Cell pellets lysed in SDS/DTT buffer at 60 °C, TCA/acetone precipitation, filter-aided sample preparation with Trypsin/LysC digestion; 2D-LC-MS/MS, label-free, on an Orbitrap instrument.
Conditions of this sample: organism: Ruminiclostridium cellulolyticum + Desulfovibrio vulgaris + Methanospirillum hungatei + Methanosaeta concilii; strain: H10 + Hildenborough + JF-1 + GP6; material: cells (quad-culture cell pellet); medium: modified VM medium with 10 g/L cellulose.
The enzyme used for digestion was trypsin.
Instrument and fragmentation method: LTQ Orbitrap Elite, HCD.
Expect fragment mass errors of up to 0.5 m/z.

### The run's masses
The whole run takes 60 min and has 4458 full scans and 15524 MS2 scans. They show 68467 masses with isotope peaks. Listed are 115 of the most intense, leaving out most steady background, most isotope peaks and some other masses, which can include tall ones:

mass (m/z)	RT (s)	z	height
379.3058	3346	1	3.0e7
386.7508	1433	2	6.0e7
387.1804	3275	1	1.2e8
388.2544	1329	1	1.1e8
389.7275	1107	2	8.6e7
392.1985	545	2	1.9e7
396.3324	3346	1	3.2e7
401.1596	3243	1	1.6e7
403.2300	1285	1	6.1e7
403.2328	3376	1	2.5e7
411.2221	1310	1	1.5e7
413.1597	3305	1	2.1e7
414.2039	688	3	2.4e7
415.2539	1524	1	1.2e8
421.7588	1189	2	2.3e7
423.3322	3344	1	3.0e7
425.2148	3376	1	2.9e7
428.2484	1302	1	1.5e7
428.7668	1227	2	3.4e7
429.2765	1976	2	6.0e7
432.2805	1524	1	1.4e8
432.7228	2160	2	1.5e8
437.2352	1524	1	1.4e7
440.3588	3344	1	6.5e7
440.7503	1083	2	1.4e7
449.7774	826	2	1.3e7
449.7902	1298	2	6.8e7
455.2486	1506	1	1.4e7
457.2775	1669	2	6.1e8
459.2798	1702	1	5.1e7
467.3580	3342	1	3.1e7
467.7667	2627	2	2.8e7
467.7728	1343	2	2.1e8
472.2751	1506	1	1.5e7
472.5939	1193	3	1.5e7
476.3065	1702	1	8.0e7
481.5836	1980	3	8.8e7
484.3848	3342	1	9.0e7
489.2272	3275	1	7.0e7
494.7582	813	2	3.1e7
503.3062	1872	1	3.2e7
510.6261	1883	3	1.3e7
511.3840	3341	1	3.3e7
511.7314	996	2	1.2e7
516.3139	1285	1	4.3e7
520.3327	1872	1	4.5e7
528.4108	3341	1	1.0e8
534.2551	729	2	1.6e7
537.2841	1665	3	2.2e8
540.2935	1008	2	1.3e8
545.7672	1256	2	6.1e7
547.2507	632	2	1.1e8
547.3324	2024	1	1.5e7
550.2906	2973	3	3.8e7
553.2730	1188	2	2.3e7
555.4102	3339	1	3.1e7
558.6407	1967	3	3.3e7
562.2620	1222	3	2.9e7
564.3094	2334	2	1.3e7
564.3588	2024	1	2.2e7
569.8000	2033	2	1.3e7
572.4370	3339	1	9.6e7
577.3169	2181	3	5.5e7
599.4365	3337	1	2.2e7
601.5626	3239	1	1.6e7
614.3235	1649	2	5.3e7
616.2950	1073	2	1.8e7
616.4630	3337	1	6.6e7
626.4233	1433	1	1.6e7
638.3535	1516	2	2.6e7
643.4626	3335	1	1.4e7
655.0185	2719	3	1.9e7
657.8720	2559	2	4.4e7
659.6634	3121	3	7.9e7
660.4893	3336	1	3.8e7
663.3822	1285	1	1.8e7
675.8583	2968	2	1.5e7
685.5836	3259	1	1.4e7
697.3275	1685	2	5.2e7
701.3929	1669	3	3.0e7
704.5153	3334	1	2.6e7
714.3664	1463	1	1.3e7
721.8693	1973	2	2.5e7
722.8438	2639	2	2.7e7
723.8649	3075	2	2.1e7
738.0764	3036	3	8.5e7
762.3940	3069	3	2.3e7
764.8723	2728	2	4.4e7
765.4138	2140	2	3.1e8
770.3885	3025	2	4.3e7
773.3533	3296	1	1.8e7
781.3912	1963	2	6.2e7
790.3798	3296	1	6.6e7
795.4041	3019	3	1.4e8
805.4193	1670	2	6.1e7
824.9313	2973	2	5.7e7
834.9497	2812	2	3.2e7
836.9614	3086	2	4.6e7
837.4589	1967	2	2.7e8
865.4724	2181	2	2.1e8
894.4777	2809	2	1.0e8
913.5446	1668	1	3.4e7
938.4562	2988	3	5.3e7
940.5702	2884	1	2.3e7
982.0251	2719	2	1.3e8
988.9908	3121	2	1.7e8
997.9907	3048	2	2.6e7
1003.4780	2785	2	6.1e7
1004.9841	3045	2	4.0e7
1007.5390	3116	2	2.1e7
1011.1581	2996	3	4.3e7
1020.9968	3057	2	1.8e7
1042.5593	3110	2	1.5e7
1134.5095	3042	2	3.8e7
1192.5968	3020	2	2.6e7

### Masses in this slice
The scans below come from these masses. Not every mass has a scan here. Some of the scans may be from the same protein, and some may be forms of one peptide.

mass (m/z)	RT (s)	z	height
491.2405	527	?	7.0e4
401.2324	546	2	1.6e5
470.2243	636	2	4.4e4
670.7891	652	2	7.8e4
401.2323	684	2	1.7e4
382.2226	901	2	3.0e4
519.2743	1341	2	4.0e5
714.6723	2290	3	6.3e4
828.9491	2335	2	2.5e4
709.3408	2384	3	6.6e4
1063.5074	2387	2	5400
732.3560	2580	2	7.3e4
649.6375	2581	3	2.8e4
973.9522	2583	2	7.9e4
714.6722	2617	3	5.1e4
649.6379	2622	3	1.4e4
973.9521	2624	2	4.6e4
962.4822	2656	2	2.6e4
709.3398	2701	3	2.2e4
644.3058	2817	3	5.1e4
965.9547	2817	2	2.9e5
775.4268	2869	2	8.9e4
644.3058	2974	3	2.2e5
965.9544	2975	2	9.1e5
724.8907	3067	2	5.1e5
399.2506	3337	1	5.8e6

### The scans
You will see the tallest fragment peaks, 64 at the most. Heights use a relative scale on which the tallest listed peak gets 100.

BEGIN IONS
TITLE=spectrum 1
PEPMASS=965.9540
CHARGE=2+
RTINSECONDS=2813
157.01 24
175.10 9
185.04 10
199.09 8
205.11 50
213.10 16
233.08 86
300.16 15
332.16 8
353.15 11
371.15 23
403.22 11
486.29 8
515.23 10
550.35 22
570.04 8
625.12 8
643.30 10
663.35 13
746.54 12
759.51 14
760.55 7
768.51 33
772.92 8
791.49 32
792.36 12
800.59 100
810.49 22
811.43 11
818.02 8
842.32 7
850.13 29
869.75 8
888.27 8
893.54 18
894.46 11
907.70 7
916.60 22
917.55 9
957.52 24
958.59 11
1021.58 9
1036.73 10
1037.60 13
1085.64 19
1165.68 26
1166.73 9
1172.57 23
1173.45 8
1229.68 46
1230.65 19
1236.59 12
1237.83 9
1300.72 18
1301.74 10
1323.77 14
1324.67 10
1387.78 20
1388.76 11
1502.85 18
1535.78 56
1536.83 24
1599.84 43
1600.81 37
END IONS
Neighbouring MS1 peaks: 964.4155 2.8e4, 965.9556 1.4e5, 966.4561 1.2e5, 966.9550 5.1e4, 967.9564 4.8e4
Call: TMVPDSAGSQFFIM[Oxidation]VER
How sure: confident, 99%
Protein: Peptidyl-prolyl cis-trans isomerase (Ccel_1402, B8I1F8)
What each peak is: 175.10 -> y1; 205.11 -> a2; 233.08 -> b2; 332.16 -> b3; 403.22 -> y3; 550.35 -> y4; 663.35 -> y5; 759.51 -> b8; 760.55 -> b8+i; 791.49 -> y14-H2O^2; 800.59 -> y14^2; 810.49 -> y6; 811.43 -> y6+i; 850.13 -> y15^2; 1085.64 -> y8; 1172.57 -> y9; 1173.45 -> y9+i; 1229.68 -> y10; 1230.65 -> y10+i; 1300.72 -> y11; 1301.74 -> y11+i; 1387.78 -> y12; 1388.76 -> y12+i; 1502.85 -> y13; 1599.84 -> y14; 1600.81 -> y14+i

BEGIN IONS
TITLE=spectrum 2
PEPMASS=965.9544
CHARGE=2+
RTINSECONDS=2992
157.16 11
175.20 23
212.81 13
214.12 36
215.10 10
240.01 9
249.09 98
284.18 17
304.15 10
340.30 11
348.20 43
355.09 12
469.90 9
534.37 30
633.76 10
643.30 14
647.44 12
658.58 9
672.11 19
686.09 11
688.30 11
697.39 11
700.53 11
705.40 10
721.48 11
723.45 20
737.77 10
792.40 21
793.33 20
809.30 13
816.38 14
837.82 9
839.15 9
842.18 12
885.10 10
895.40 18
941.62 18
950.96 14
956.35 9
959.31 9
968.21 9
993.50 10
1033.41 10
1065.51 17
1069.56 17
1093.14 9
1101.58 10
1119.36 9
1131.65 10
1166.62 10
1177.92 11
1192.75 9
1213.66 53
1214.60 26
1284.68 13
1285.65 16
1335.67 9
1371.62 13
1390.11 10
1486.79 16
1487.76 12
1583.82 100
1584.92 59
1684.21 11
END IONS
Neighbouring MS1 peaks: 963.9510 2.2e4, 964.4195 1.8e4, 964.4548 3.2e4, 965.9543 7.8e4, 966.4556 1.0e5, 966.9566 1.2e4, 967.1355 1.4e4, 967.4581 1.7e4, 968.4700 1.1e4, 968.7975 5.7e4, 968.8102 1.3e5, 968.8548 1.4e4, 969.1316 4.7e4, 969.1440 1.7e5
Call: TM[Oxidation]VPDSAGSQFFIMVER
How sure: confident, 99%
Protein: Peptidyl-prolyl cis-trans isomerase (Ccel_1402, B8I1F8)
What each peak is: 157.16 -> y1-H2O; 175.20 -> y1; 249.09 -> b2; 304.15 -> y2; 348.20 -> b3; 534.37 -> y4; 647.44 -> y5; 792.40 -> y14^2; 842.18 -> y15^2; 941.62 -> y7; 1069.56 -> y8; 1213.66 -> y10; 1214.60 -> y10+i; 1284.68 -> y11; 1371.62 -> y12; 1486.79 -> y13; 1487.76 -> y13+i; 1583.82 -> y14; 1584.92 -> y14+i

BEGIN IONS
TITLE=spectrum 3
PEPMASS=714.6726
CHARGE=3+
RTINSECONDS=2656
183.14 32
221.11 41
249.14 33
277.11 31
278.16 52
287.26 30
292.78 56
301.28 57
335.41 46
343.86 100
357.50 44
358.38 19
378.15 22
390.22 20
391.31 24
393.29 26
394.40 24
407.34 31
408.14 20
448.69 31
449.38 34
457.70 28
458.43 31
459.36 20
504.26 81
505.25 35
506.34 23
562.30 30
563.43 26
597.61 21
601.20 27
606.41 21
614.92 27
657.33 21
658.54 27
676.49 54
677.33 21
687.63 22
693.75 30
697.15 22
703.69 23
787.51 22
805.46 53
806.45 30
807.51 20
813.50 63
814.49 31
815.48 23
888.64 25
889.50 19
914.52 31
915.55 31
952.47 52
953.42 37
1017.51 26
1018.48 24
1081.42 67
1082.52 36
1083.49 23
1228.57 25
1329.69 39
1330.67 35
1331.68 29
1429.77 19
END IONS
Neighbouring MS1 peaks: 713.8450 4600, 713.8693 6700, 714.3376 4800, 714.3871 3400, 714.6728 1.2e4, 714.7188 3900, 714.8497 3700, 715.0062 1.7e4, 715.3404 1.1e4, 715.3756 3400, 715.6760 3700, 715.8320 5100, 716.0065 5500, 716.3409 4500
Call: M[Oxidation]NKNPIVTFEM[Oxidation]ENGNIMK
How sure: confident, 99%
Protein: Peptidyl-prolyl cis-trans isomerase (Ccel_1402, B8I1F8)
What each peak is: 278.16 -> y2; 301.28 -> b5^2; 390.22 -> b3; 391.31 -> y3; 407.34 -> b7^2; 457.70 -> b8^2; 504.26 -> b4; 562.30 -> y5; 601.20 -> b5; 614.92 -> y10^2; 676.49 -> y6; 677.33 -> y6+i; 787.51 -> y7-H2O; 805.46 -> y7; 806.45 -> y7+i; 813.50 -> b7; 814.49 -> b7+i; 914.52 -> b8; 952.47 -> y8; 953.42 -> y8+i; 1081.42 -> y9; 1082.52 -> y9+i; 1228.57 -> y10; 1329.69 -> y11; 1330.67 -> y11+i

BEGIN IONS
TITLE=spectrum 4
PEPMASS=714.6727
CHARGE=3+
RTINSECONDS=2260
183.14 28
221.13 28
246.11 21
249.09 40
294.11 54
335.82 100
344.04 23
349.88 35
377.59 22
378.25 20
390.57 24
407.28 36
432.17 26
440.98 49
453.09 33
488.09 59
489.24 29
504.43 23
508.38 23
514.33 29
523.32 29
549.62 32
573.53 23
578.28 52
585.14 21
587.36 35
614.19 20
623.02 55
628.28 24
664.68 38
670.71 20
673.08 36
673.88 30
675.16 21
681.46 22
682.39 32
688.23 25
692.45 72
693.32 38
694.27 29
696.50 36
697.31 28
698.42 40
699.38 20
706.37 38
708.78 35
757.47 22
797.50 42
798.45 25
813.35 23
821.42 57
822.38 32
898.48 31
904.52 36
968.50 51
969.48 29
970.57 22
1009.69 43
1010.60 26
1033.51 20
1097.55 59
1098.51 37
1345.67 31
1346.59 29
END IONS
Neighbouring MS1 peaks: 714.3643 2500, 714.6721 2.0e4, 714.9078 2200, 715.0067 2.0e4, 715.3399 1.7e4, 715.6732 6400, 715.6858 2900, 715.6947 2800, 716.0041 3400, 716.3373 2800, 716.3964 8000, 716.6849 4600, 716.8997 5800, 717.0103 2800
Call: MNKNPIVTFEM[Oxidation]ENGNIM[Oxidation]K
How sure: confident, 99%
Protein: Peptidyl-prolyl cis-trans isomerase (Ccel_1402, B8I1F8)
What each peak is: 246.11 -> b2; 294.11 -> y2; 349.88 -> b6^2; 407.28 -> y3; 514.33 -> b9-H2O^2; 523.32 -> b9^2; 549.62 -> y9^2; 578.28 -> y5; 623.02 -> y10^2; 681.46 -> b6-NH3; 692.45 -> y6; 693.32 -> y6+i; 698.42 -> b6; 699.38 -> b6+i; 708.78 -> precursor-H2O^3; 797.50 -> b7; 798.45 -> b7+i; 821.42 -> y7; 822.38 -> y7+i; 898.48 -> b8; 968.50 -> y8; 969.48 -> y8+i; 1097.55 -> y9; 1098.51 -> y9+i; 1345.67 -> y11; 1346.59 -> y11+i

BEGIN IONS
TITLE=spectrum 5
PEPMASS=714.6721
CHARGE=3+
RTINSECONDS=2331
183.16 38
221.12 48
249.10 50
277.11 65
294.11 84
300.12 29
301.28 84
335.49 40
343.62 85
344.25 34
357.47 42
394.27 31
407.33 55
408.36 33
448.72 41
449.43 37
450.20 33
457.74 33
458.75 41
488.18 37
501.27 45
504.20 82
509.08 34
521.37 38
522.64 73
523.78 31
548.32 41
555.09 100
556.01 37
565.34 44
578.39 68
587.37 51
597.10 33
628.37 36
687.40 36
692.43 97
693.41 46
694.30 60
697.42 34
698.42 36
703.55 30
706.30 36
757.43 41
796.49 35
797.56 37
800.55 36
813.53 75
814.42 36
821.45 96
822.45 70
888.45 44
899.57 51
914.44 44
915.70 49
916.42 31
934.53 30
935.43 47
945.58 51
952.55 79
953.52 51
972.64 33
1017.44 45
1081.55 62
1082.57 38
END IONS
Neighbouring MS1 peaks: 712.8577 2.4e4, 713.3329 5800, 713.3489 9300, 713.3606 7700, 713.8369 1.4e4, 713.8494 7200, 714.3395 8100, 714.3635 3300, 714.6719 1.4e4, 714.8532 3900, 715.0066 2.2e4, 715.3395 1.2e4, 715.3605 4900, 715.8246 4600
Same precursor as scan 3, but 5 min earlier. A modification may sit on another residue here, which would move the fragments between the two sites. Recurring here: scan 3's b4, b5^2, b7, y8 and y9.
Call: M[Oxidation]NKNPIVTFEMENGNIM[Oxidation]K
How sure: confident, 99%
Protein: Peptidyl-prolyl cis-trans isomerase (Ccel_1402, B8I1F8)
What each peak is: 294.11 -> y2; 301.28 -> b5^2; 407.33 -> y3; 504.20 -> b4; 521.37 -> y4; 578.39 -> y5; 692.43 -> y6; 693.41 -> y6+i; 813.53 -> b7; 814.42 -> b7+i; 821.45 -> y7; 934.53 -> y8-H2O; 952.55 -> y8; 953.52 -> y8+i; 1081.55 -> y9; 1082.57 -> y9+i

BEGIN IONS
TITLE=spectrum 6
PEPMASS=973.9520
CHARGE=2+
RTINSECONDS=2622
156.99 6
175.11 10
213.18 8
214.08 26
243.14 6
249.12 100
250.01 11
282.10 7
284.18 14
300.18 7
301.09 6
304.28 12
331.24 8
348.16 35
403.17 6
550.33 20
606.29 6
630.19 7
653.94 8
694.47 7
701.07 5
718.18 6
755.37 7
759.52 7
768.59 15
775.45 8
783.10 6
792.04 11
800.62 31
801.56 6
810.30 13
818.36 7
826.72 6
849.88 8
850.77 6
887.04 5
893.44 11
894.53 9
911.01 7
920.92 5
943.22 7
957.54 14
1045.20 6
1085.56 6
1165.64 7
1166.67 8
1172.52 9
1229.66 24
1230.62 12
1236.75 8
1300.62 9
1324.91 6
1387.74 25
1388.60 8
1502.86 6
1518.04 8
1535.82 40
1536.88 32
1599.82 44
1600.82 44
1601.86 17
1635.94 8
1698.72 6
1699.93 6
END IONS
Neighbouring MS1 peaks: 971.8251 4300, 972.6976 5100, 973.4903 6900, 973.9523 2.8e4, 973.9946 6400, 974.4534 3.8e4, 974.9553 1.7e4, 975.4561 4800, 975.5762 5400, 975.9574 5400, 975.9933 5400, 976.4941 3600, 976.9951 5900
Against scan 2, this peptide measures about 16.00 Da heavier. Shared peaks include that scan's b2, b3, y1 and y2. Shifted by that mass: scan 2's y4 to 550.33, y7 to 957.54, y8 to 1085.56, y10 to 1229.66, y11 to 1300.62.
Call: TM[Oxidation]VPDSAGSQFFIM[Oxidation]VER
How sure: confident, 99%
Protein: Peptidyl-prolyl cis-trans isomerase (Ccel_1402, B8I1F8)
What each peak is: 175.11 -> y1; 249.12 -> b2; 304.28 -> y2; 348.16 -> b3; 403.17 -> y3; 550.33 -> y4; 606.29 -> y10-H2O^2; 694.47 -> y12^2; 775.45 -> b8; 800.62 -> y14^2; 810.30 -> y6; 849.88 -> y15^2; 957.54 -> y7; 1085.56 -> y8; 1172.52 -> y9; 1229.66 -> y10; 1230.62 -> y10+i; 1300.62 -> y11; 1387.74 -> y12; 1388.60 -> y12+i; 1502.86 -> y13; 1599.82 -> y14; 1600.82 -> y14+i; 1698.72 -> y15

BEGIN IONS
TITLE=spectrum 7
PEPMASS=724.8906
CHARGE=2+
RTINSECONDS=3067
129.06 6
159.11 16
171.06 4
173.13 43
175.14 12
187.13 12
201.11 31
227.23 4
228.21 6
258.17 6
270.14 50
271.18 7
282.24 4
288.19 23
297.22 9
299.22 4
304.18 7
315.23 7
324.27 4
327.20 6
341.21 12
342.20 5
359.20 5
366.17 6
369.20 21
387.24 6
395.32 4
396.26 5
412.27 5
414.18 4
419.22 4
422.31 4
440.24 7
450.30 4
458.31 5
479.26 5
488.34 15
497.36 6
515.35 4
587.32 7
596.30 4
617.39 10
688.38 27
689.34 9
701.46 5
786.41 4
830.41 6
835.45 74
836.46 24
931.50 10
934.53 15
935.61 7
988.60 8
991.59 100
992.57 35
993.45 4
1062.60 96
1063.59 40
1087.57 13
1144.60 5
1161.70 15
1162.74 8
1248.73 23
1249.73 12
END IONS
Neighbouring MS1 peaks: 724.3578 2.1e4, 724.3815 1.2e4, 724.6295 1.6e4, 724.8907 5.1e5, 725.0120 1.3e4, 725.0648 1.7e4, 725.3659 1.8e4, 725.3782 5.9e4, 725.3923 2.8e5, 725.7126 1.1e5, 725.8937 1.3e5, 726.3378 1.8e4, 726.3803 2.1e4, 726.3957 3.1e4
Call: SLSVAGVFAEAIER
How sure: confident, 99%
Protein: Ribose-phosphate pyrophosphokinase (prs, B8I058)
What each peak is: 173.13 -> a2; 175.14 -> y1; 201.11 -> b2; 270.14 -> b3-H2O; 288.19 -> b3; 304.18 -> y2; 359.20 -> a4; 369.20 -> b4-H2O; 387.24 -> b4; 440.24 -> b5-H2O; 458.31 -> b5; 488.34 -> y4; 497.36 -> b6-H2O; 515.35 -> b6; 596.30 -> b7-H2O; 617.39 -> y5; 688.38 -> y6; 689.34 -> y6+i; 835.45 -> y7; 836.46 -> y7+i; 934.53 -> y8; 935.61 -> y8+i; 991.59 -> y9; 992.57 -> y9+i; 1062.60 -> y10; 1063.59 -> y10+i; 1144.60 -> y11-NH3; 1161.70 -> y11; 1162.74 -> y11+i; 1248.73 -> y12; 1249.73 -> y12+i

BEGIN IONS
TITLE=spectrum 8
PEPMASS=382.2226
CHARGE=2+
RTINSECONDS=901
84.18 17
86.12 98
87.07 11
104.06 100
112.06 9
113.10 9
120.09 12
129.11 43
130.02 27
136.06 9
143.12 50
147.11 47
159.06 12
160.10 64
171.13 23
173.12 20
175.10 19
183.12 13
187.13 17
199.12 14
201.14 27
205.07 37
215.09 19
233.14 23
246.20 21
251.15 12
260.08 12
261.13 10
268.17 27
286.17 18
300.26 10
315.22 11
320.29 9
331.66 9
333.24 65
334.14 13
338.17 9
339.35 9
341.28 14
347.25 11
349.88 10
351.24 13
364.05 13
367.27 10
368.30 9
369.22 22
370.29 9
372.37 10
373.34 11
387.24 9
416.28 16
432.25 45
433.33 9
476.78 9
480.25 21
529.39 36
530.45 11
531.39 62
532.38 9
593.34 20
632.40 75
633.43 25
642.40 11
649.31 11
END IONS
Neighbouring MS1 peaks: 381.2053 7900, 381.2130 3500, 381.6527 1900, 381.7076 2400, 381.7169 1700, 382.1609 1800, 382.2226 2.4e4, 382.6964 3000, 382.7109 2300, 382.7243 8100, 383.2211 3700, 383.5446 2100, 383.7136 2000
Call: MTVVSVK
How sure: confident, 99%
Protein: Uncharacterized protein (Ccel_1567, B8I2C6)
What each peak is: 129.11 -> y1-H2O; 147.11 -> y1; 205.07 -> a2; 215.09 -> b2-H2O; 233.14 -> b2; 246.20 -> y2; 315.22 -> y3-H2O; 333.24 -> y3; 373.34 -> precursor-H2O^2; 432.25 -> y4; 433.33 -> y4+i; 531.39 -> y5; 532.38 -> y5+i; 632.40 -> y6; 633.43 -> y6+i

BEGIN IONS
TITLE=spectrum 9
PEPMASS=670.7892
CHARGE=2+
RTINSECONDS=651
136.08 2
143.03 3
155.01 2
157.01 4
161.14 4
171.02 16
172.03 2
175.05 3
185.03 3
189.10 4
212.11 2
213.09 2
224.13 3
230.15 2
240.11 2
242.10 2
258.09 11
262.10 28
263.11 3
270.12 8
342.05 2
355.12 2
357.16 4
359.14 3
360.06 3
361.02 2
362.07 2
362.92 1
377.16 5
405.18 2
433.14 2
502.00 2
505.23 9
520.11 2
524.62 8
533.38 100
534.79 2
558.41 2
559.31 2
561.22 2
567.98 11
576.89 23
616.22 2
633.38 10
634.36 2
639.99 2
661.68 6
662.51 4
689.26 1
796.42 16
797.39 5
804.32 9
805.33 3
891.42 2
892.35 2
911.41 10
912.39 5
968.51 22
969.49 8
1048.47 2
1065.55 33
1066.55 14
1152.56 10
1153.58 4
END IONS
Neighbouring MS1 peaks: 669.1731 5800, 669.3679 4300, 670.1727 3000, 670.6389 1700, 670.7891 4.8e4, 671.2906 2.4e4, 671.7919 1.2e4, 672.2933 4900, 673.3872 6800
Call: STSPGDYQQDSR
How sure: confident, 99%
Protein: cellulase (Ccel_0755, B8I7X6)
What each peak is: 136.08 -> immonium Y; 161.14 -> a2; 171.02 -> b2-H2O; 175.05 -> y1; 189.10 -> b2; 258.09 -> b3-H2O; 262.10 -> y2; 359.14 -> y3-H2O; 377.16 -> y3; 505.23 -> y4; 533.38 -> y9^2; 567.98 -> y10-H2O^2; 576.89 -> y10^2; 633.38 -> y5; 634.36 -> y5+i; 796.42 -> y6; 797.39 -> y6+i; 911.41 -> y7; 912.39 -> y7+i; 968.51 -> y8; 969.49 -> y8+i; 1065.55 -> y9; 1066.55 -> y9+i; 1152.56 -> y10; 1153.58 -> y10+i

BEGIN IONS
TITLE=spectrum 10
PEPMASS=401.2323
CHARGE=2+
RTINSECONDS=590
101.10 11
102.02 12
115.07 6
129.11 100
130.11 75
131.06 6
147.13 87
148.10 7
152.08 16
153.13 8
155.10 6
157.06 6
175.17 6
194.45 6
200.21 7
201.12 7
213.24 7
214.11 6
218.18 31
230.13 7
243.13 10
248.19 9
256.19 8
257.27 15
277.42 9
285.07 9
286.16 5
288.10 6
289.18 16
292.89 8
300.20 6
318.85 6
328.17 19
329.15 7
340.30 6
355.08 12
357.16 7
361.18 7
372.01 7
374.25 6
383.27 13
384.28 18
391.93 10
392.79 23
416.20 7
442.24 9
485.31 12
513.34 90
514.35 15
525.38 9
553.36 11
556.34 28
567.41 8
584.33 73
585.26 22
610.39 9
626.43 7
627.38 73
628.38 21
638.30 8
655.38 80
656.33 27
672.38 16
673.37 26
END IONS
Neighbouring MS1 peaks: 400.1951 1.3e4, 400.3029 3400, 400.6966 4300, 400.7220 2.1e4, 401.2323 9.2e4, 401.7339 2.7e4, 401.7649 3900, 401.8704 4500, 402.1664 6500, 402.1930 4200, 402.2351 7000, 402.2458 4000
Call: RVQEAAK
How sure: tentative, 60%
Protein: ABC transporter related (Ccel_2909, B8I8A3), if the peptide is right
What each peak is: 129.11 -> a1; 147.13 -> y1; 200.21 -> y2-H2O; 218.18 -> y2; 256.19 -> b2; 257.27 -> b4^2; 289.18 -> y3; 384.28 -> b3; 485.31 -> a4; 513.34 -> b4; 514.35 -> b4+i; 556.34 -> a5; 567.41 -> b5-NH3; 584.33 -> b5; 585.26 -> b5+i; 638.30 -> b6-NH3; 655.38 -> b6; 656.33 -> b6+i

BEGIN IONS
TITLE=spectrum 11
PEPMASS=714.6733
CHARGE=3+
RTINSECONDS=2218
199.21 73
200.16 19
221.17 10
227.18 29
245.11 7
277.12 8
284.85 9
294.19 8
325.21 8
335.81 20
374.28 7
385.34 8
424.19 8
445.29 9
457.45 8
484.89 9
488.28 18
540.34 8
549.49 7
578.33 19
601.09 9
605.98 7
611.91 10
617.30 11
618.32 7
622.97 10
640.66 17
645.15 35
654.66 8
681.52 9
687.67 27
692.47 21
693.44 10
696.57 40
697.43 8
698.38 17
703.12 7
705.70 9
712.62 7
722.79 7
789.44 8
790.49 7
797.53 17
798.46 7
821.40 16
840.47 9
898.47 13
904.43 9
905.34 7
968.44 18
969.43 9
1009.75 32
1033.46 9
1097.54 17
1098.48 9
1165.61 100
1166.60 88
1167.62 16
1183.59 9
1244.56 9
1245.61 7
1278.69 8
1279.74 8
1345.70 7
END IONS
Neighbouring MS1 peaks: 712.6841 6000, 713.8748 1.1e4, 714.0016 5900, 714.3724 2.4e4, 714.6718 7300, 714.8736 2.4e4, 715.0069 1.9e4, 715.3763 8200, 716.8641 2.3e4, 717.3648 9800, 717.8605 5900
The same precursor as scan 4. Shared peaks include that scan's y5, y6, y7, y8, y9, y9^2, y10^2 and y11.
Call: MNKNPIVTFEM[Oxidation]ENGNIM[Oxidation]K
How sure: confident, 99%
Protein: Peptidyl-prolyl cis-trans isomerase (Ccel_1402, B8I1F8)
What each peak is: 245.11 -> b4^2; 277.12 -> y2-NH3; 294.19 -> y2; 374.28 -> b3; 484.89 -> y8^2; 488.28 -> b4; 540.34 -> y9-H2O^2; 549.49 -> y9^2; 578.33 -> y5; 622.97 -> y10^2; 692.47 -> y6; 693.44 -> y6+i; 698.38 -> b6; 722.79 -> y12^2; 797.53 -> b7; 798.46 -> b7+i; 821.40 -> y7; 898.47 -> b8; 968.44 -> y8; 969.43 -> y8+i; 1097.54 -> y9; 1098.48 -> y9+i; 1244.56 -> y10; 1245.61 -> y10+i; 1345.70 -> y11

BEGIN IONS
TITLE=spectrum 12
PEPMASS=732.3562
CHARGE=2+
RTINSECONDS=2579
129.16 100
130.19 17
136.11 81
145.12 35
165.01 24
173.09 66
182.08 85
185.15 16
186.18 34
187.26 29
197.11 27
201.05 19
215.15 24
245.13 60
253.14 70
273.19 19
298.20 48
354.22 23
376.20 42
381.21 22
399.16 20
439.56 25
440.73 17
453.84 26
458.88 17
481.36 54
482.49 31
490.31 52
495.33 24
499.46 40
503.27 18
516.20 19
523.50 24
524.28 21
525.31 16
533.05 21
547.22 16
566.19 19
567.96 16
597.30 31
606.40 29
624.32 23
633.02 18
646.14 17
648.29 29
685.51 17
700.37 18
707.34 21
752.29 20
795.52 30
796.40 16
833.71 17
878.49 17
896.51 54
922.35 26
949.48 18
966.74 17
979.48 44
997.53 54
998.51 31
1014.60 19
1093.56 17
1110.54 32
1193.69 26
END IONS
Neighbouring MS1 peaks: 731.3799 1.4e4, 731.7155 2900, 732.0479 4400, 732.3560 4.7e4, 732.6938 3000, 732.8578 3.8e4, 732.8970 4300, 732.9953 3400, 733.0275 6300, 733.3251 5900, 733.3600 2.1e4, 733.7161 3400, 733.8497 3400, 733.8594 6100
Call: SGKPYDFTTLTAY
How sure: confident, 99%
Protein: Uncharacterized protein (Ccel_1567, B8I2C6)
What each peak is: 136.11 -> immonium Y; 145.12 -> b2; 182.08 -> y1; 245.13 -> a3; 253.14 -> y2; 273.19 -> b3; 354.22 -> y3; 499.46 -> b9^2; 516.20 -> b5-NH3; 606.40 -> b11^2; 648.29 -> b6; 795.52 -> b7; 796.40 -> b7+i; 878.49 -> b8-H2O; 896.51 -> b8; 979.48 -> b9-H2O; 997.53 -> b9; 998.51 -> b9+i; 1093.56 -> b10-NH3; 1110.54 -> b10; 1193.69 -> b11-H2O

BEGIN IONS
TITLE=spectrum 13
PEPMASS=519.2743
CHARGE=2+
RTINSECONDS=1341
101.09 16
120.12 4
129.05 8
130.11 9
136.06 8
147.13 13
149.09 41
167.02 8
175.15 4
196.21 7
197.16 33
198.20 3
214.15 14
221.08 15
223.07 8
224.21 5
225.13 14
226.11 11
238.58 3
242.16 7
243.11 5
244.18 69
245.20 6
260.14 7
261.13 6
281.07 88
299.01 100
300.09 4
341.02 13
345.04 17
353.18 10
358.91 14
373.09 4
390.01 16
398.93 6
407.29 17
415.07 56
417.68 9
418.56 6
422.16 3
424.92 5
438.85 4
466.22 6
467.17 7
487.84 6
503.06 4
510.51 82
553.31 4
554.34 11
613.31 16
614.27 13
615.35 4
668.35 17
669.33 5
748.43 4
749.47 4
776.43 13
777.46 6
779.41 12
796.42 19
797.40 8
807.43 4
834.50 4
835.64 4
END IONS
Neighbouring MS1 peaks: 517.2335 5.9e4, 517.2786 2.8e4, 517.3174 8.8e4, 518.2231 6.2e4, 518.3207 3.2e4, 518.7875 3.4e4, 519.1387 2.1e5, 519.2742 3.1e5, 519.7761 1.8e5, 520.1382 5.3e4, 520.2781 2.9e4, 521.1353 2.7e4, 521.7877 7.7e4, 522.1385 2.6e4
Call: QLQNFYPK
How sure: confident, 99%
Protein: PP-loop domain protein (Ccel_3405, B8I1Q8)
What each peak is: 101.09 -> a1; 120.12 -> immonium F; 129.05 -> y1-H2O; 130.11 -> y1-NH3; 136.06 -> immonium Y; 147.13 -> y1; 214.15 -> a2; 225.13 -> b2-NH3; 242.16 -> b2; 244.18 -> y2; 353.18 -> b3-NH3; 407.29 -> y3; 466.22 -> b4-H2O; 467.17 -> b4-NH3; 510.51 -> precursor-H2O^2; 554.34 -> y4; 613.31 -> b5-H2O; 668.35 -> y5; 669.33 -> y5+i; 776.43 -> b6-H2O; 779.41 -> y6-NH3; 796.42 -> y6; 797.40 -> y6+i

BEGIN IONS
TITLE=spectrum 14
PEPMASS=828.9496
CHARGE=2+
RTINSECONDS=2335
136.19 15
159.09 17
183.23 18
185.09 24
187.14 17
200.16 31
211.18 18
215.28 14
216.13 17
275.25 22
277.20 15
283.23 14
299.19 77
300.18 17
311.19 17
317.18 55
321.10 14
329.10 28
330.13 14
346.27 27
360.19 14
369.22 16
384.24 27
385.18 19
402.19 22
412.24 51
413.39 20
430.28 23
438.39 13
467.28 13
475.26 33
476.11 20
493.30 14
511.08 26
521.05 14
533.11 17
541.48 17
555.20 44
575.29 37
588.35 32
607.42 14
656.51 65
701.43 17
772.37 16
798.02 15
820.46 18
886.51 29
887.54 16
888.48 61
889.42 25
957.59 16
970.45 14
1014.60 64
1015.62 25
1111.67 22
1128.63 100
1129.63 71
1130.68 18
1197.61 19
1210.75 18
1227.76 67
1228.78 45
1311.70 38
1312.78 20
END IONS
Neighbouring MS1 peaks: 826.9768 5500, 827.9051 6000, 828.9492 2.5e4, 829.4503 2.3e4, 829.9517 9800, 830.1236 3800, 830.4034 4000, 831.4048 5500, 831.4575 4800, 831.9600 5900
Call: TGGTIVNGANALIEAGAK
How sure: confident, 99%
Protein: Ribose-phosphate pyrophosphokinase (prs, B8I058)
What each peak is: 159.09 -> b2; 200.16 -> y2-H2O; 216.13 -> b3; 275.25 -> y3; 299.19 -> b4-H2O; 317.18 -> b4; 346.27 -> y4; 402.19 -> a5; 412.24 -> b5-H2O; 413.39 -> b5-H2O+i; 430.28 -> b5; 475.26 -> y5; 588.35 -> y6; 701.43 -> y7; 772.37 -> y8; 886.51 -> y9; 887.54 -> y9+i; 957.59 -> y10; 1014.60 -> y11; 1015.62 -> y11+i; 1128.63 -> y12; 1129.63 -> y12+i; 1227.76 -> y13; 1228.78 -> y13+i; 1311.70 -> b14; 1312.78 -> b14+i

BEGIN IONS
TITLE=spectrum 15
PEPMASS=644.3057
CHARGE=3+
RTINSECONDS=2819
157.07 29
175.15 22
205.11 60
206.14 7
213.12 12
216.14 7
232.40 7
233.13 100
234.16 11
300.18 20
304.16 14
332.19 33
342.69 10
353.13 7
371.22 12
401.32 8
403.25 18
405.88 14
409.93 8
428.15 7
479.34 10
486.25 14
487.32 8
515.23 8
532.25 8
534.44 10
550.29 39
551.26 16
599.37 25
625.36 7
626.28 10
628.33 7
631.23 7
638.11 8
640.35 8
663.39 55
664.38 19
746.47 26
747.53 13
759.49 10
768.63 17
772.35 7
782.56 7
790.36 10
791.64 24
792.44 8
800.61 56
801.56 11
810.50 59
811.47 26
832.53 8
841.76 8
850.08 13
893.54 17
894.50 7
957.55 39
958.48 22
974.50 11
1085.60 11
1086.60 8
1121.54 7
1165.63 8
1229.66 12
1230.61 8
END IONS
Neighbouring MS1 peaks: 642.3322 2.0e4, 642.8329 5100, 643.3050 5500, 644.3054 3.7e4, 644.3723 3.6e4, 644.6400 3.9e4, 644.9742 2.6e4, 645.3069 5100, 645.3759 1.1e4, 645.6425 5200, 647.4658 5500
The same neutral mass as scan 1, at another charge and at about the same time. Shared peaks include that scan's y3, y4, y5, y6, y8, y10, y14^2 and y15^2.
Call: TMVPDSAGSQFFIM[Oxidation]VER
How sure: confident, 99%
Protein: Peptidyl-prolyl cis-trans isomerase (Ccel_1402, B8I1F8)
What each peak is: 157.07 -> y1-H2O; 175.15 -> y1; 205.11 -> a2; 216.14 -> b2-NH3; 233.13 -> b2; 304.16 -> y2; 332.19 -> b3; 371.22 -> b8-H2O^2; 401.32 -> a4; 403.25 -> y3; 405.88 -> y6^2; 532.25 -> y4-H2O; 534.44 -> y8-H2O^2; 550.29 -> y4; 551.26 -> y4+i; 631.23 -> b6; 663.39 -> y5; 664.38 -> y5+i; 759.49 -> b8; 791.64 -> y14-H2O^2; 800.61 -> y14^2; 810.50 -> y6; 811.47 -> y6+i; 850.08 -> y15^2; 957.55 -> y7; 958.48 -> y7+i; 974.50 -> b10; 1085.60 -> y8; 1086.60 -> y8+i; 1121.54 -> b11; 1229.66 -> y10; 1230.61 -> y10+i

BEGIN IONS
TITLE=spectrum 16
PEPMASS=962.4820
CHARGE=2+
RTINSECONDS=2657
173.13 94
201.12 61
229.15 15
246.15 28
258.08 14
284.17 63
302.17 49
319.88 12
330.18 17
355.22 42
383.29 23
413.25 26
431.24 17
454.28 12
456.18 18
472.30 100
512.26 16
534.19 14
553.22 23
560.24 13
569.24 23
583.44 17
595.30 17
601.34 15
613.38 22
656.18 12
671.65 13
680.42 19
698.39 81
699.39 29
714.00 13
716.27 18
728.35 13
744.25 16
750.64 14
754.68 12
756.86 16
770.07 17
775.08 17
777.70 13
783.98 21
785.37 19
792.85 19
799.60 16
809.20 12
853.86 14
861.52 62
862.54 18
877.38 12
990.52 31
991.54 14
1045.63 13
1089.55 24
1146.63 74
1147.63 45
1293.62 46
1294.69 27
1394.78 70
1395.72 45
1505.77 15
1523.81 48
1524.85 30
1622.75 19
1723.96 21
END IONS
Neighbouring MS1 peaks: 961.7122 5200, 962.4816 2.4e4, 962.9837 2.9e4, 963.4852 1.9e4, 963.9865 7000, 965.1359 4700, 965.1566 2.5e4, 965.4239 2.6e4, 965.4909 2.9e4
Call: TVTVETFGVEYPEPEKV
How sure: confident, 99%
Protein: Peptidyl-prolyl cis-trans isomerase (Ccel_1402, B8I1F8)
What each peak is: 173.13 -> a2; 201.12 -> b2; 229.15 -> y2-NH3; 246.15 -> y2; 284.17 -> b3-H2O; 302.17 -> b3; 383.29 -> b4-H2O; 454.28 -> y4-H2O; 472.30 -> y4; 512.26 -> b5-H2O; 601.34 -> y5; 613.38 -> b6-H2O; 680.42 -> y6-H2O; 698.39 -> y6; 699.39 -> y6+i; 861.52 -> y7; 862.54 -> y7+i; 990.52 -> y8; 991.54 -> y8+i; 1045.63 -> b10-H2O; 1089.55 -> y9; 1146.63 -> y10; 1147.63 -> y10+i; 1293.62 -> y11; 1294.69 -> y11+i; 1394.78 -> y12; 1395.72 -> y12+i; 1505.77 -> y13-H2O; 1523.81 -> y13; 1524.85 -> y13+i; 1622.75 -> y14; 1723.96 -> y15

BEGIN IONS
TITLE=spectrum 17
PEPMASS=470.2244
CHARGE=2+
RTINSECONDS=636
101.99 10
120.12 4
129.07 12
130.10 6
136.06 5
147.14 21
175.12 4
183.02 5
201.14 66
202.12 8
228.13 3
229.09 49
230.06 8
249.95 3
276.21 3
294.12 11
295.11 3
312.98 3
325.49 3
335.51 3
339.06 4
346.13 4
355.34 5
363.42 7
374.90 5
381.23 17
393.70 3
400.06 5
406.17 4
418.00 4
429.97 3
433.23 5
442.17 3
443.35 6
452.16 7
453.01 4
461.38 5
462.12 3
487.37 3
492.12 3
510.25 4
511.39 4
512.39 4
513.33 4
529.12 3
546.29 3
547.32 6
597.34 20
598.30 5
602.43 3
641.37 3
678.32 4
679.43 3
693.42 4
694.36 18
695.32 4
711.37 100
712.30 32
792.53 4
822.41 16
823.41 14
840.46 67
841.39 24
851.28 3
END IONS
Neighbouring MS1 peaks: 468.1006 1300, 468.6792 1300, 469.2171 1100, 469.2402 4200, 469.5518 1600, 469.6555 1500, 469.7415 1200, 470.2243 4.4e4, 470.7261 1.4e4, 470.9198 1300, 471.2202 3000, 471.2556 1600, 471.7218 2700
Call: VENSESFK
How sure: confident, 99%
Protein: Uncharacterized protein (Ccel_1567, B8I2C6)
What each peak is: 120.12 -> immonium F; 129.07 -> y1-H2O; 147.14 -> y1; 201.14 -> a2; 229.09 -> b2; 276.21 -> y2-H2O; 294.12 -> y2; 381.23 -> y3; 510.25 -> y4; 597.34 -> y5; 598.30 -> y5+i; 693.42 -> y6-H2O; 694.36 -> y6-NH3; 695.32 -> y6-NH3+i; 711.37 -> y6; 712.30 -> y6+i; 822.41 -> y7-H2O; 840.46 -> y7; 841.39 -> y7+i

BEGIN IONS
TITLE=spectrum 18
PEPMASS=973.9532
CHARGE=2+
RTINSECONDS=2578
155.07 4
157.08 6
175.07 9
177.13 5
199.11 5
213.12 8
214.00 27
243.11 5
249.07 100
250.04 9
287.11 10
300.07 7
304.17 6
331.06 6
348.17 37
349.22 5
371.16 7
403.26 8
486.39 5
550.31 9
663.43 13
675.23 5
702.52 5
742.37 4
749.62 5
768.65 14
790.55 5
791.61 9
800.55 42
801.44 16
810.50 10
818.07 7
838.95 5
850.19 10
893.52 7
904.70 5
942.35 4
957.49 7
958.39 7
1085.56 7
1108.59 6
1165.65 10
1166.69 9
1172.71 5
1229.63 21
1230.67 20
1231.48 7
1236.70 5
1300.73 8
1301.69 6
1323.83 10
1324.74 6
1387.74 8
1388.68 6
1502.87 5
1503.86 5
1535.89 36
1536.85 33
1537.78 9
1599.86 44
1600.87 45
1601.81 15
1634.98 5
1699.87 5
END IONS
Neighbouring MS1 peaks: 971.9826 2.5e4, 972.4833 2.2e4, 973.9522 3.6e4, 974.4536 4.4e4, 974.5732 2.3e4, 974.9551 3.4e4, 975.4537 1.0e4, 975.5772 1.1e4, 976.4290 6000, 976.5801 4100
The same precursor as scan 6. Shared peaks include scan 6's y9, y10, y11, y12, y13, y14, y14^2 and y15^2.
Call: TM[Oxidation]VPDSAGSQFFIM[Oxidation]VER
How sure: confident, 99%
Protein: Peptidyl-prolyl cis-trans isomerase (Ccel_1402, B8I1F8)
What each peak is: 157.08 -> y1-H2O; 175.07 -> y1; 249.07 -> b2; 287.11 -> y2-NH3; 304.17 -> y2; 348.17 -> b3; 403.26 -> y3; 550.31 -> y4; 663.43 -> y5; 791.61 -> y14-H2O^2; 800.55 -> y14^2; 810.50 -> y6; 850.19 -> y15^2; 957.49 -> y7; 1085.56 -> y8; 1172.71 -> y9; 1229.63 -> y10; 1230.67 -> y10+i; 1300.73 -> y11; 1301.69 -> y11+i; 1387.74 -> y12; 1388.68 -> y12+i; 1502.87 -> y13; 1503.86 -> y13+i; 1599.86 -> y14; 1600.87 -> y14+i

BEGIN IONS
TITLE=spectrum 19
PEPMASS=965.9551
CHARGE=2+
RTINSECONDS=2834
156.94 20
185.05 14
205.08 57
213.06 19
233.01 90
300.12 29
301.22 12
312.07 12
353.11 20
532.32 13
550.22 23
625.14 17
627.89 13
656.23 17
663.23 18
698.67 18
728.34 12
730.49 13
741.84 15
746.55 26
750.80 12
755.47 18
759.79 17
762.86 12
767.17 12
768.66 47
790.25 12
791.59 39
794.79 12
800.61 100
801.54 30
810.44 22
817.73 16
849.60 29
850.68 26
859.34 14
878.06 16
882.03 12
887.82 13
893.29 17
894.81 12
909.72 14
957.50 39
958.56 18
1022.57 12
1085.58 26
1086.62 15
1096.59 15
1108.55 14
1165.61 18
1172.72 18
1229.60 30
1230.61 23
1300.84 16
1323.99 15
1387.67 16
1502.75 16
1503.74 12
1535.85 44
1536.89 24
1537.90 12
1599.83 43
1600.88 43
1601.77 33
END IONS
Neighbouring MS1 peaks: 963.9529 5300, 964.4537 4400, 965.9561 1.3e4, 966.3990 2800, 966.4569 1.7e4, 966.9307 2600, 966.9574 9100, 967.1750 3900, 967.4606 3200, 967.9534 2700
Same neutral mass as scan 15, at another charge and at about the same time. Shared peaks include scan 15's b2, y4, y5, y6, y8, y10 and y14^2.
Call: TMVPDSAGSQFFIM[Oxidation]VER
How sure: confident, 99%
Protein: Peptidyl-prolyl cis-trans isomerase (Ccel_1402, B8I1F8)
What each peak is: 205.08 -> a2; 233.01 -> b2; 532.32 -> y4-H2O; 550.22 -> y4; 663.23 -> y5; 791.59 -> y14-H2O^2; 800.61 -> y14^2; 810.44 -> y6; 1085.58 -> y8; 1086.62 -> y8+i; 1172.72 -> y9; 1229.60 -> y10; 1230.61 -> y10+i; 1387.67 -> y12; 1502.75 -> y13; 1503.74 -> y13+i; 1599.83 -> y14; 1600.88 -> y14+i

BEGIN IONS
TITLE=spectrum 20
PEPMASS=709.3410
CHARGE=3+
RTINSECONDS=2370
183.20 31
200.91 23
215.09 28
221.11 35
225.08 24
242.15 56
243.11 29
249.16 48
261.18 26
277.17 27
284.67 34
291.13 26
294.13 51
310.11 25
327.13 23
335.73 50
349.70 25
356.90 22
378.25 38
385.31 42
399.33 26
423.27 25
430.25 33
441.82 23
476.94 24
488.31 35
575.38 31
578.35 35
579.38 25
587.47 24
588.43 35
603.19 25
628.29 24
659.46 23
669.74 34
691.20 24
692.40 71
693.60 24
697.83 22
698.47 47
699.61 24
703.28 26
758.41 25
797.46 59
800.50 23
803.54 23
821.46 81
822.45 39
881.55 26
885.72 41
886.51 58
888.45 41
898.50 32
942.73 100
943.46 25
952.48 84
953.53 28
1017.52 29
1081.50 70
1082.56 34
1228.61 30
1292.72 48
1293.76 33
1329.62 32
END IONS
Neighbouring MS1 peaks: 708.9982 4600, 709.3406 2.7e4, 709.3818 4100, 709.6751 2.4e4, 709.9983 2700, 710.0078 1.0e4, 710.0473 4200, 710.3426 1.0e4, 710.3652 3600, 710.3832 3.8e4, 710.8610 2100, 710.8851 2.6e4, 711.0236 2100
Against scan 5, this peptide measures about 15.99 Da lighter. Shared peaks include scan 5's y2, y5, y6, y7, y8 and y9. Moved by the same mass: that scan's b4 to 488.31, b7 to 797.46.
Call: MNKNPIVTFEMENGNIM[Oxidation]K
How sure: confident, 99%
Protein: Peptidyl-prolyl cis-trans isomerase (Ccel_1402, B8I1F8)
What each peak is: 261.18 -> y4^2; 277.17 -> y2-NH3; 294.13 -> y2; 349.70 -> b6^2; 399.33 -> b7^2; 476.94 -> y8^2; 488.31 -> b4; 578.35 -> y5; 692.40 -> y6; 693.60 -> y6+i; 698.47 -> b6; 699.61 -> b6+i; 797.46 -> b7; 803.54 -> b14^2; 821.46 -> y7; 822.45 -> y7+i; 881.55 -> b8-NH3; 898.50 -> b8; 952.48 -> y8; 953.53 -> y8+i; 1081.50 -> y9; 1082.56 -> y9+i; 1228.61 -> y10; 1329.62 -> y11

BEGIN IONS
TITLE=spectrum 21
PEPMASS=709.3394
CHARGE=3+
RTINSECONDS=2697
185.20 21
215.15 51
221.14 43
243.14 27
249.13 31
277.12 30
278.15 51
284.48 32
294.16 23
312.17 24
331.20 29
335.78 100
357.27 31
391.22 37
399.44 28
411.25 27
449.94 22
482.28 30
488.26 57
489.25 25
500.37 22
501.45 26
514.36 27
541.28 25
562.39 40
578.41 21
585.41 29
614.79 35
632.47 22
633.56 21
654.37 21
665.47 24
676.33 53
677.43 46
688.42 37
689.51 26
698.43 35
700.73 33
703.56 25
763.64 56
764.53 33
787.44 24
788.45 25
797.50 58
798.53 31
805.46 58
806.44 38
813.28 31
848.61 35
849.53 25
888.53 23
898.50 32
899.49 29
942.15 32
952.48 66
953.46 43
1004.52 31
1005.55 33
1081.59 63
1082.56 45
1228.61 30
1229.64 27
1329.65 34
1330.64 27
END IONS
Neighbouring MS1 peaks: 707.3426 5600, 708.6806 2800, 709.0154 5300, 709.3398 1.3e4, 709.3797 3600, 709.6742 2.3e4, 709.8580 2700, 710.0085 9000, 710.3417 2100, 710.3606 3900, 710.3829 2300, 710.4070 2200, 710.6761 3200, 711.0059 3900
The same precursor as scan 20, but 5 min later. A modification may sit on another residue here, which would move the fragments between the two sites. Shared peaks include that scan's b6, b7, b7^2, b8, y8, y9, y10 and y11.
Call: MNKNPIVTFEM[Oxidation]ENGNIMK
How sure: confident, 99%
Protein: Peptidyl-prolyl cis-trans isomerase (Ccel_1402, B8I1F8)
What each peak is: 278.15 -> y2; 391.22 -> y3; 399.44 -> b7^2; 449.94 -> b8^2; 488.26 -> b4; 489.25 -> b4+i; 514.36 -> b9-H2O^2; 541.28 -> y9^2; 562.39 -> y5; 585.41 -> b5; 614.79 -> y10^2; 665.47 -> y11^2; 676.33 -> y6; 698.43 -> b6; 703.56 -> precursor-H2O^3; 787.44 -> y7-H2O; 788.45 -> y7-NH3; 797.50 -> b7; 798.53 -> b7+i; 805.46 -> y7; 806.44 -> y7+i; 898.50 -> b8; 952.48 -> y8; 953.46 -> y8+i; 1081.59 -> y9; 1082.56 -> y9+i; 1228.61 -> y10; 1229.64 -> y10+i; 1329.65 -> y11; 1330.64 -> y11+i

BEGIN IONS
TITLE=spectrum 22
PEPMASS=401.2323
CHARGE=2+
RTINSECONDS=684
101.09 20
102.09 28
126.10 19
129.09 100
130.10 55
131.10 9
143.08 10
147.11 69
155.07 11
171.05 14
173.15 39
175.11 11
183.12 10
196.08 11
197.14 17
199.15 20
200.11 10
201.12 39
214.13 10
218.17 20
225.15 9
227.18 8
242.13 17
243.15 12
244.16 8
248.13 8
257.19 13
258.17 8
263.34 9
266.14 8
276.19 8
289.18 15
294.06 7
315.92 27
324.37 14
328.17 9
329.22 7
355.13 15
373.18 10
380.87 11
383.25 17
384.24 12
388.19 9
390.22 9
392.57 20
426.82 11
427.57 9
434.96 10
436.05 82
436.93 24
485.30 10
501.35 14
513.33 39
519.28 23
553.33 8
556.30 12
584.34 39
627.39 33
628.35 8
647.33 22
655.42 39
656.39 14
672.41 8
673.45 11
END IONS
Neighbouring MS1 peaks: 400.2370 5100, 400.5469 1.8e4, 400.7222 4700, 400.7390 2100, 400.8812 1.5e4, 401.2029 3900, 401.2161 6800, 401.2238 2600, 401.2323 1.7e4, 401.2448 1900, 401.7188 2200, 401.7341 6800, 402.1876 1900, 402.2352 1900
Call: RVQEAAK
How sure: doubtful, 35%
Protein: ABC transporter related (Ccel_2909, B8I8A3), if the peptide is right
What each peak is: 129.09 -> a1; 147.11 -> y1; 218.17 -> y2; 289.18 -> y3; 384.24 -> b3; 513.33 -> b4; 584.34 -> b5; 655.42 -> b6; 656.39 -> b6+i

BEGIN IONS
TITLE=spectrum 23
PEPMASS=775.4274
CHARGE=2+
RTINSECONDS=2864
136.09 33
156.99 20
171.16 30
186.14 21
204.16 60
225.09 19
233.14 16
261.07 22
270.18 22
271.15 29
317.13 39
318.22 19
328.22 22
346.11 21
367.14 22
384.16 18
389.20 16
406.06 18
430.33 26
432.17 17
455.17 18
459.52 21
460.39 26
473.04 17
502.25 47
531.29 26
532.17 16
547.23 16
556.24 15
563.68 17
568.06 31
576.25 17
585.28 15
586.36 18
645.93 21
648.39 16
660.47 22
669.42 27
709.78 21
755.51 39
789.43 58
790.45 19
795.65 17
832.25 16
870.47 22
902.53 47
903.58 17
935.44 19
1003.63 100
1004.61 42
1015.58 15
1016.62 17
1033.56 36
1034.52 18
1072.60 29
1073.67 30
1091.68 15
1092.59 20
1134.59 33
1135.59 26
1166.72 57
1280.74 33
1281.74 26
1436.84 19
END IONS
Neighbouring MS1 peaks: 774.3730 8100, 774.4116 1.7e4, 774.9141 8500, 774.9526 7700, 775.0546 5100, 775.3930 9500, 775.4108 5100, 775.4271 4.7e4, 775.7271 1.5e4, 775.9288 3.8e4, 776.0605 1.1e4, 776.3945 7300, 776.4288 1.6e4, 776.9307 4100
Call: IGVNYTIEETLIGK
How sure: confident, 99%
Protein: PP-loop domain protein (Ccel_3405, B8I1Q8)
What each peak is: 136.09 -> immonium Y; 171.16 -> b2; 186.14 -> y2-H2O; 204.16 -> y2; 270.18 -> b3; 317.13 -> y3; 367.14 -> b4-NH3; 384.16 -> b4; 430.33 -> y4; 502.25 -> y9^2; 531.29 -> y5; 547.23 -> b5; 648.39 -> b6; 660.47 -> y6; 789.43 -> y7; 790.45 -> y7+i; 902.53 -> y8; 903.58 -> y8+i; 1003.63 -> y9; 1004.61 -> y9+i; 1092.59 -> a10; 1166.72 -> y10; 1280.74 -> y11; 1281.74 -> y11+i; 1436.84 -> y13

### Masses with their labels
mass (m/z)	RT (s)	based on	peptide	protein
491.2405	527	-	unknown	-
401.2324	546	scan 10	RVQEAAK (uncertain)	ABC transporter related (B8I8A3), if the peptide is right
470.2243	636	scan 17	VENSESFK	Uncharacterized protein (B8I2C6)
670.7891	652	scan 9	STSPGDYQQDSR	cellulase (B8I7X6)
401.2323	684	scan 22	RVQEAAK (only a guess)	ABC transporter related (B8I8A3), if the peptide is right
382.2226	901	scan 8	MTVVSVK	Uncharacterized protein (B8I2C6)
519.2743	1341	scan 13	QLQNFYPK	PP-loop domain protein (B8I1Q8)
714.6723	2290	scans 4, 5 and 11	MNKNPIVTFEM[Oxidation]ENGNIM[Oxidation]K	Peptidyl-prolyl cis-trans isomerase (B8I1F8)
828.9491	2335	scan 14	TGGTIVNGANALIEAGAK	prs
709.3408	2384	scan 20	MNKNPIVTFEMENGNIM[Oxidation]K	Peptidyl-prolyl cis-trans isomerase (B8I1F8)
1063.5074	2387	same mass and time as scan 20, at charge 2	MNKNPIVTFEMENGNIM[Oxidation]K	Peptidyl-prolyl cis-trans isomerase (B8I1F8)
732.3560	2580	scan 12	SGKPYDFTTLTAY	Uncharacterized protein (B8I2C6)
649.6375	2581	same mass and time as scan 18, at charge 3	TM[Oxidation]VPDSAGSQFFIM[Oxidation]VER	Peptidyl-prolyl cis-trans isomerase (B8I1F8)
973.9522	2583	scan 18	TM[Oxidation]VPDSAGSQFFIM[Oxidation]VER	Peptidyl-prolyl cis-trans isomerase (B8I1F8)
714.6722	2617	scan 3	M[Oxidation]NKNPIVTFEM[Oxidation]ENGNIMK	Peptidyl-prolyl cis-trans isomerase (B8I1F8)
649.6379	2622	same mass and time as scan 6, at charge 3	TM[Oxidation]VPDSAGSQFFIM[Oxidation]VER	Peptidyl-prolyl cis-trans isomerase (B8I1F8)
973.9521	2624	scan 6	TM[Oxidation]VPDSAGSQFFIM[Oxidation]VER	Peptidyl-prolyl cis-trans isomerase (B8I1F8)
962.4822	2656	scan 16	TVTVETFGVEYPEPEKV	Peptidyl-prolyl cis-trans isomerase (B8I1F8)
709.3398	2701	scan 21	MNKNPIVTFEM[Oxidation]ENGNIMK	Peptidyl-prolyl cis-trans isomerase (B8I1F8)
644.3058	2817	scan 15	TMVPDSAGSQFFIM[Oxidation]VER	Peptidyl-prolyl cis-trans isomerase (B8I1F8)
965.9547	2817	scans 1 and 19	TMVPDSAGSQFFIM[Oxidation]VER	Peptidyl-prolyl cis-trans isomerase (B8I1F8)
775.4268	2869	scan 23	IGVNYTIEETLIGK	PP-loop domain protein (B8I1Q8)
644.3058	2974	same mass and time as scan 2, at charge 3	TM[Oxidation]VPDSAGSQFFIMVER	Peptidyl-prolyl cis-trans isomerase (B8I1F8)
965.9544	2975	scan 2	TM[Oxidation]VPDSAGSQFFIMVER	Peptidyl-prolyl cis-trans isomerase (B8I1F8)
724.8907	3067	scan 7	SLSVAGVFAEAIER	prs
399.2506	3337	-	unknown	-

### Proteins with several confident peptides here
- Scans 1, 2, 3, 4, 5, 6, 11, 15, 16, 18, 19, 20 and 21: 3 peptides of Peptidyl-prolyl cis-trans isomerase (Ccel_1402, B8I1F8). These scans cover residues 1-18, 98-114 and 157-173 of its 173 residues.
- Scans 7 and 14: 2 peptides of Ribose-phosphate pyrophosphokinase (prs, B8I058). These scans cover residues 229-246 and 292-305 of its 319 residues.
- Scans 8, 12 and 17: 3 peptides of Uncharacterized protein (Ccel_1567, B8I2C6). These scans cover residues 19-31, 35-42 and 82-88 of its 97 residues.
- Scans 13 and 23: 2 peptides of PP-loop domain protein (Ccel_3405, B8I1Q8). These scans cover residues 46-53 and 81-94 of its 239 residues.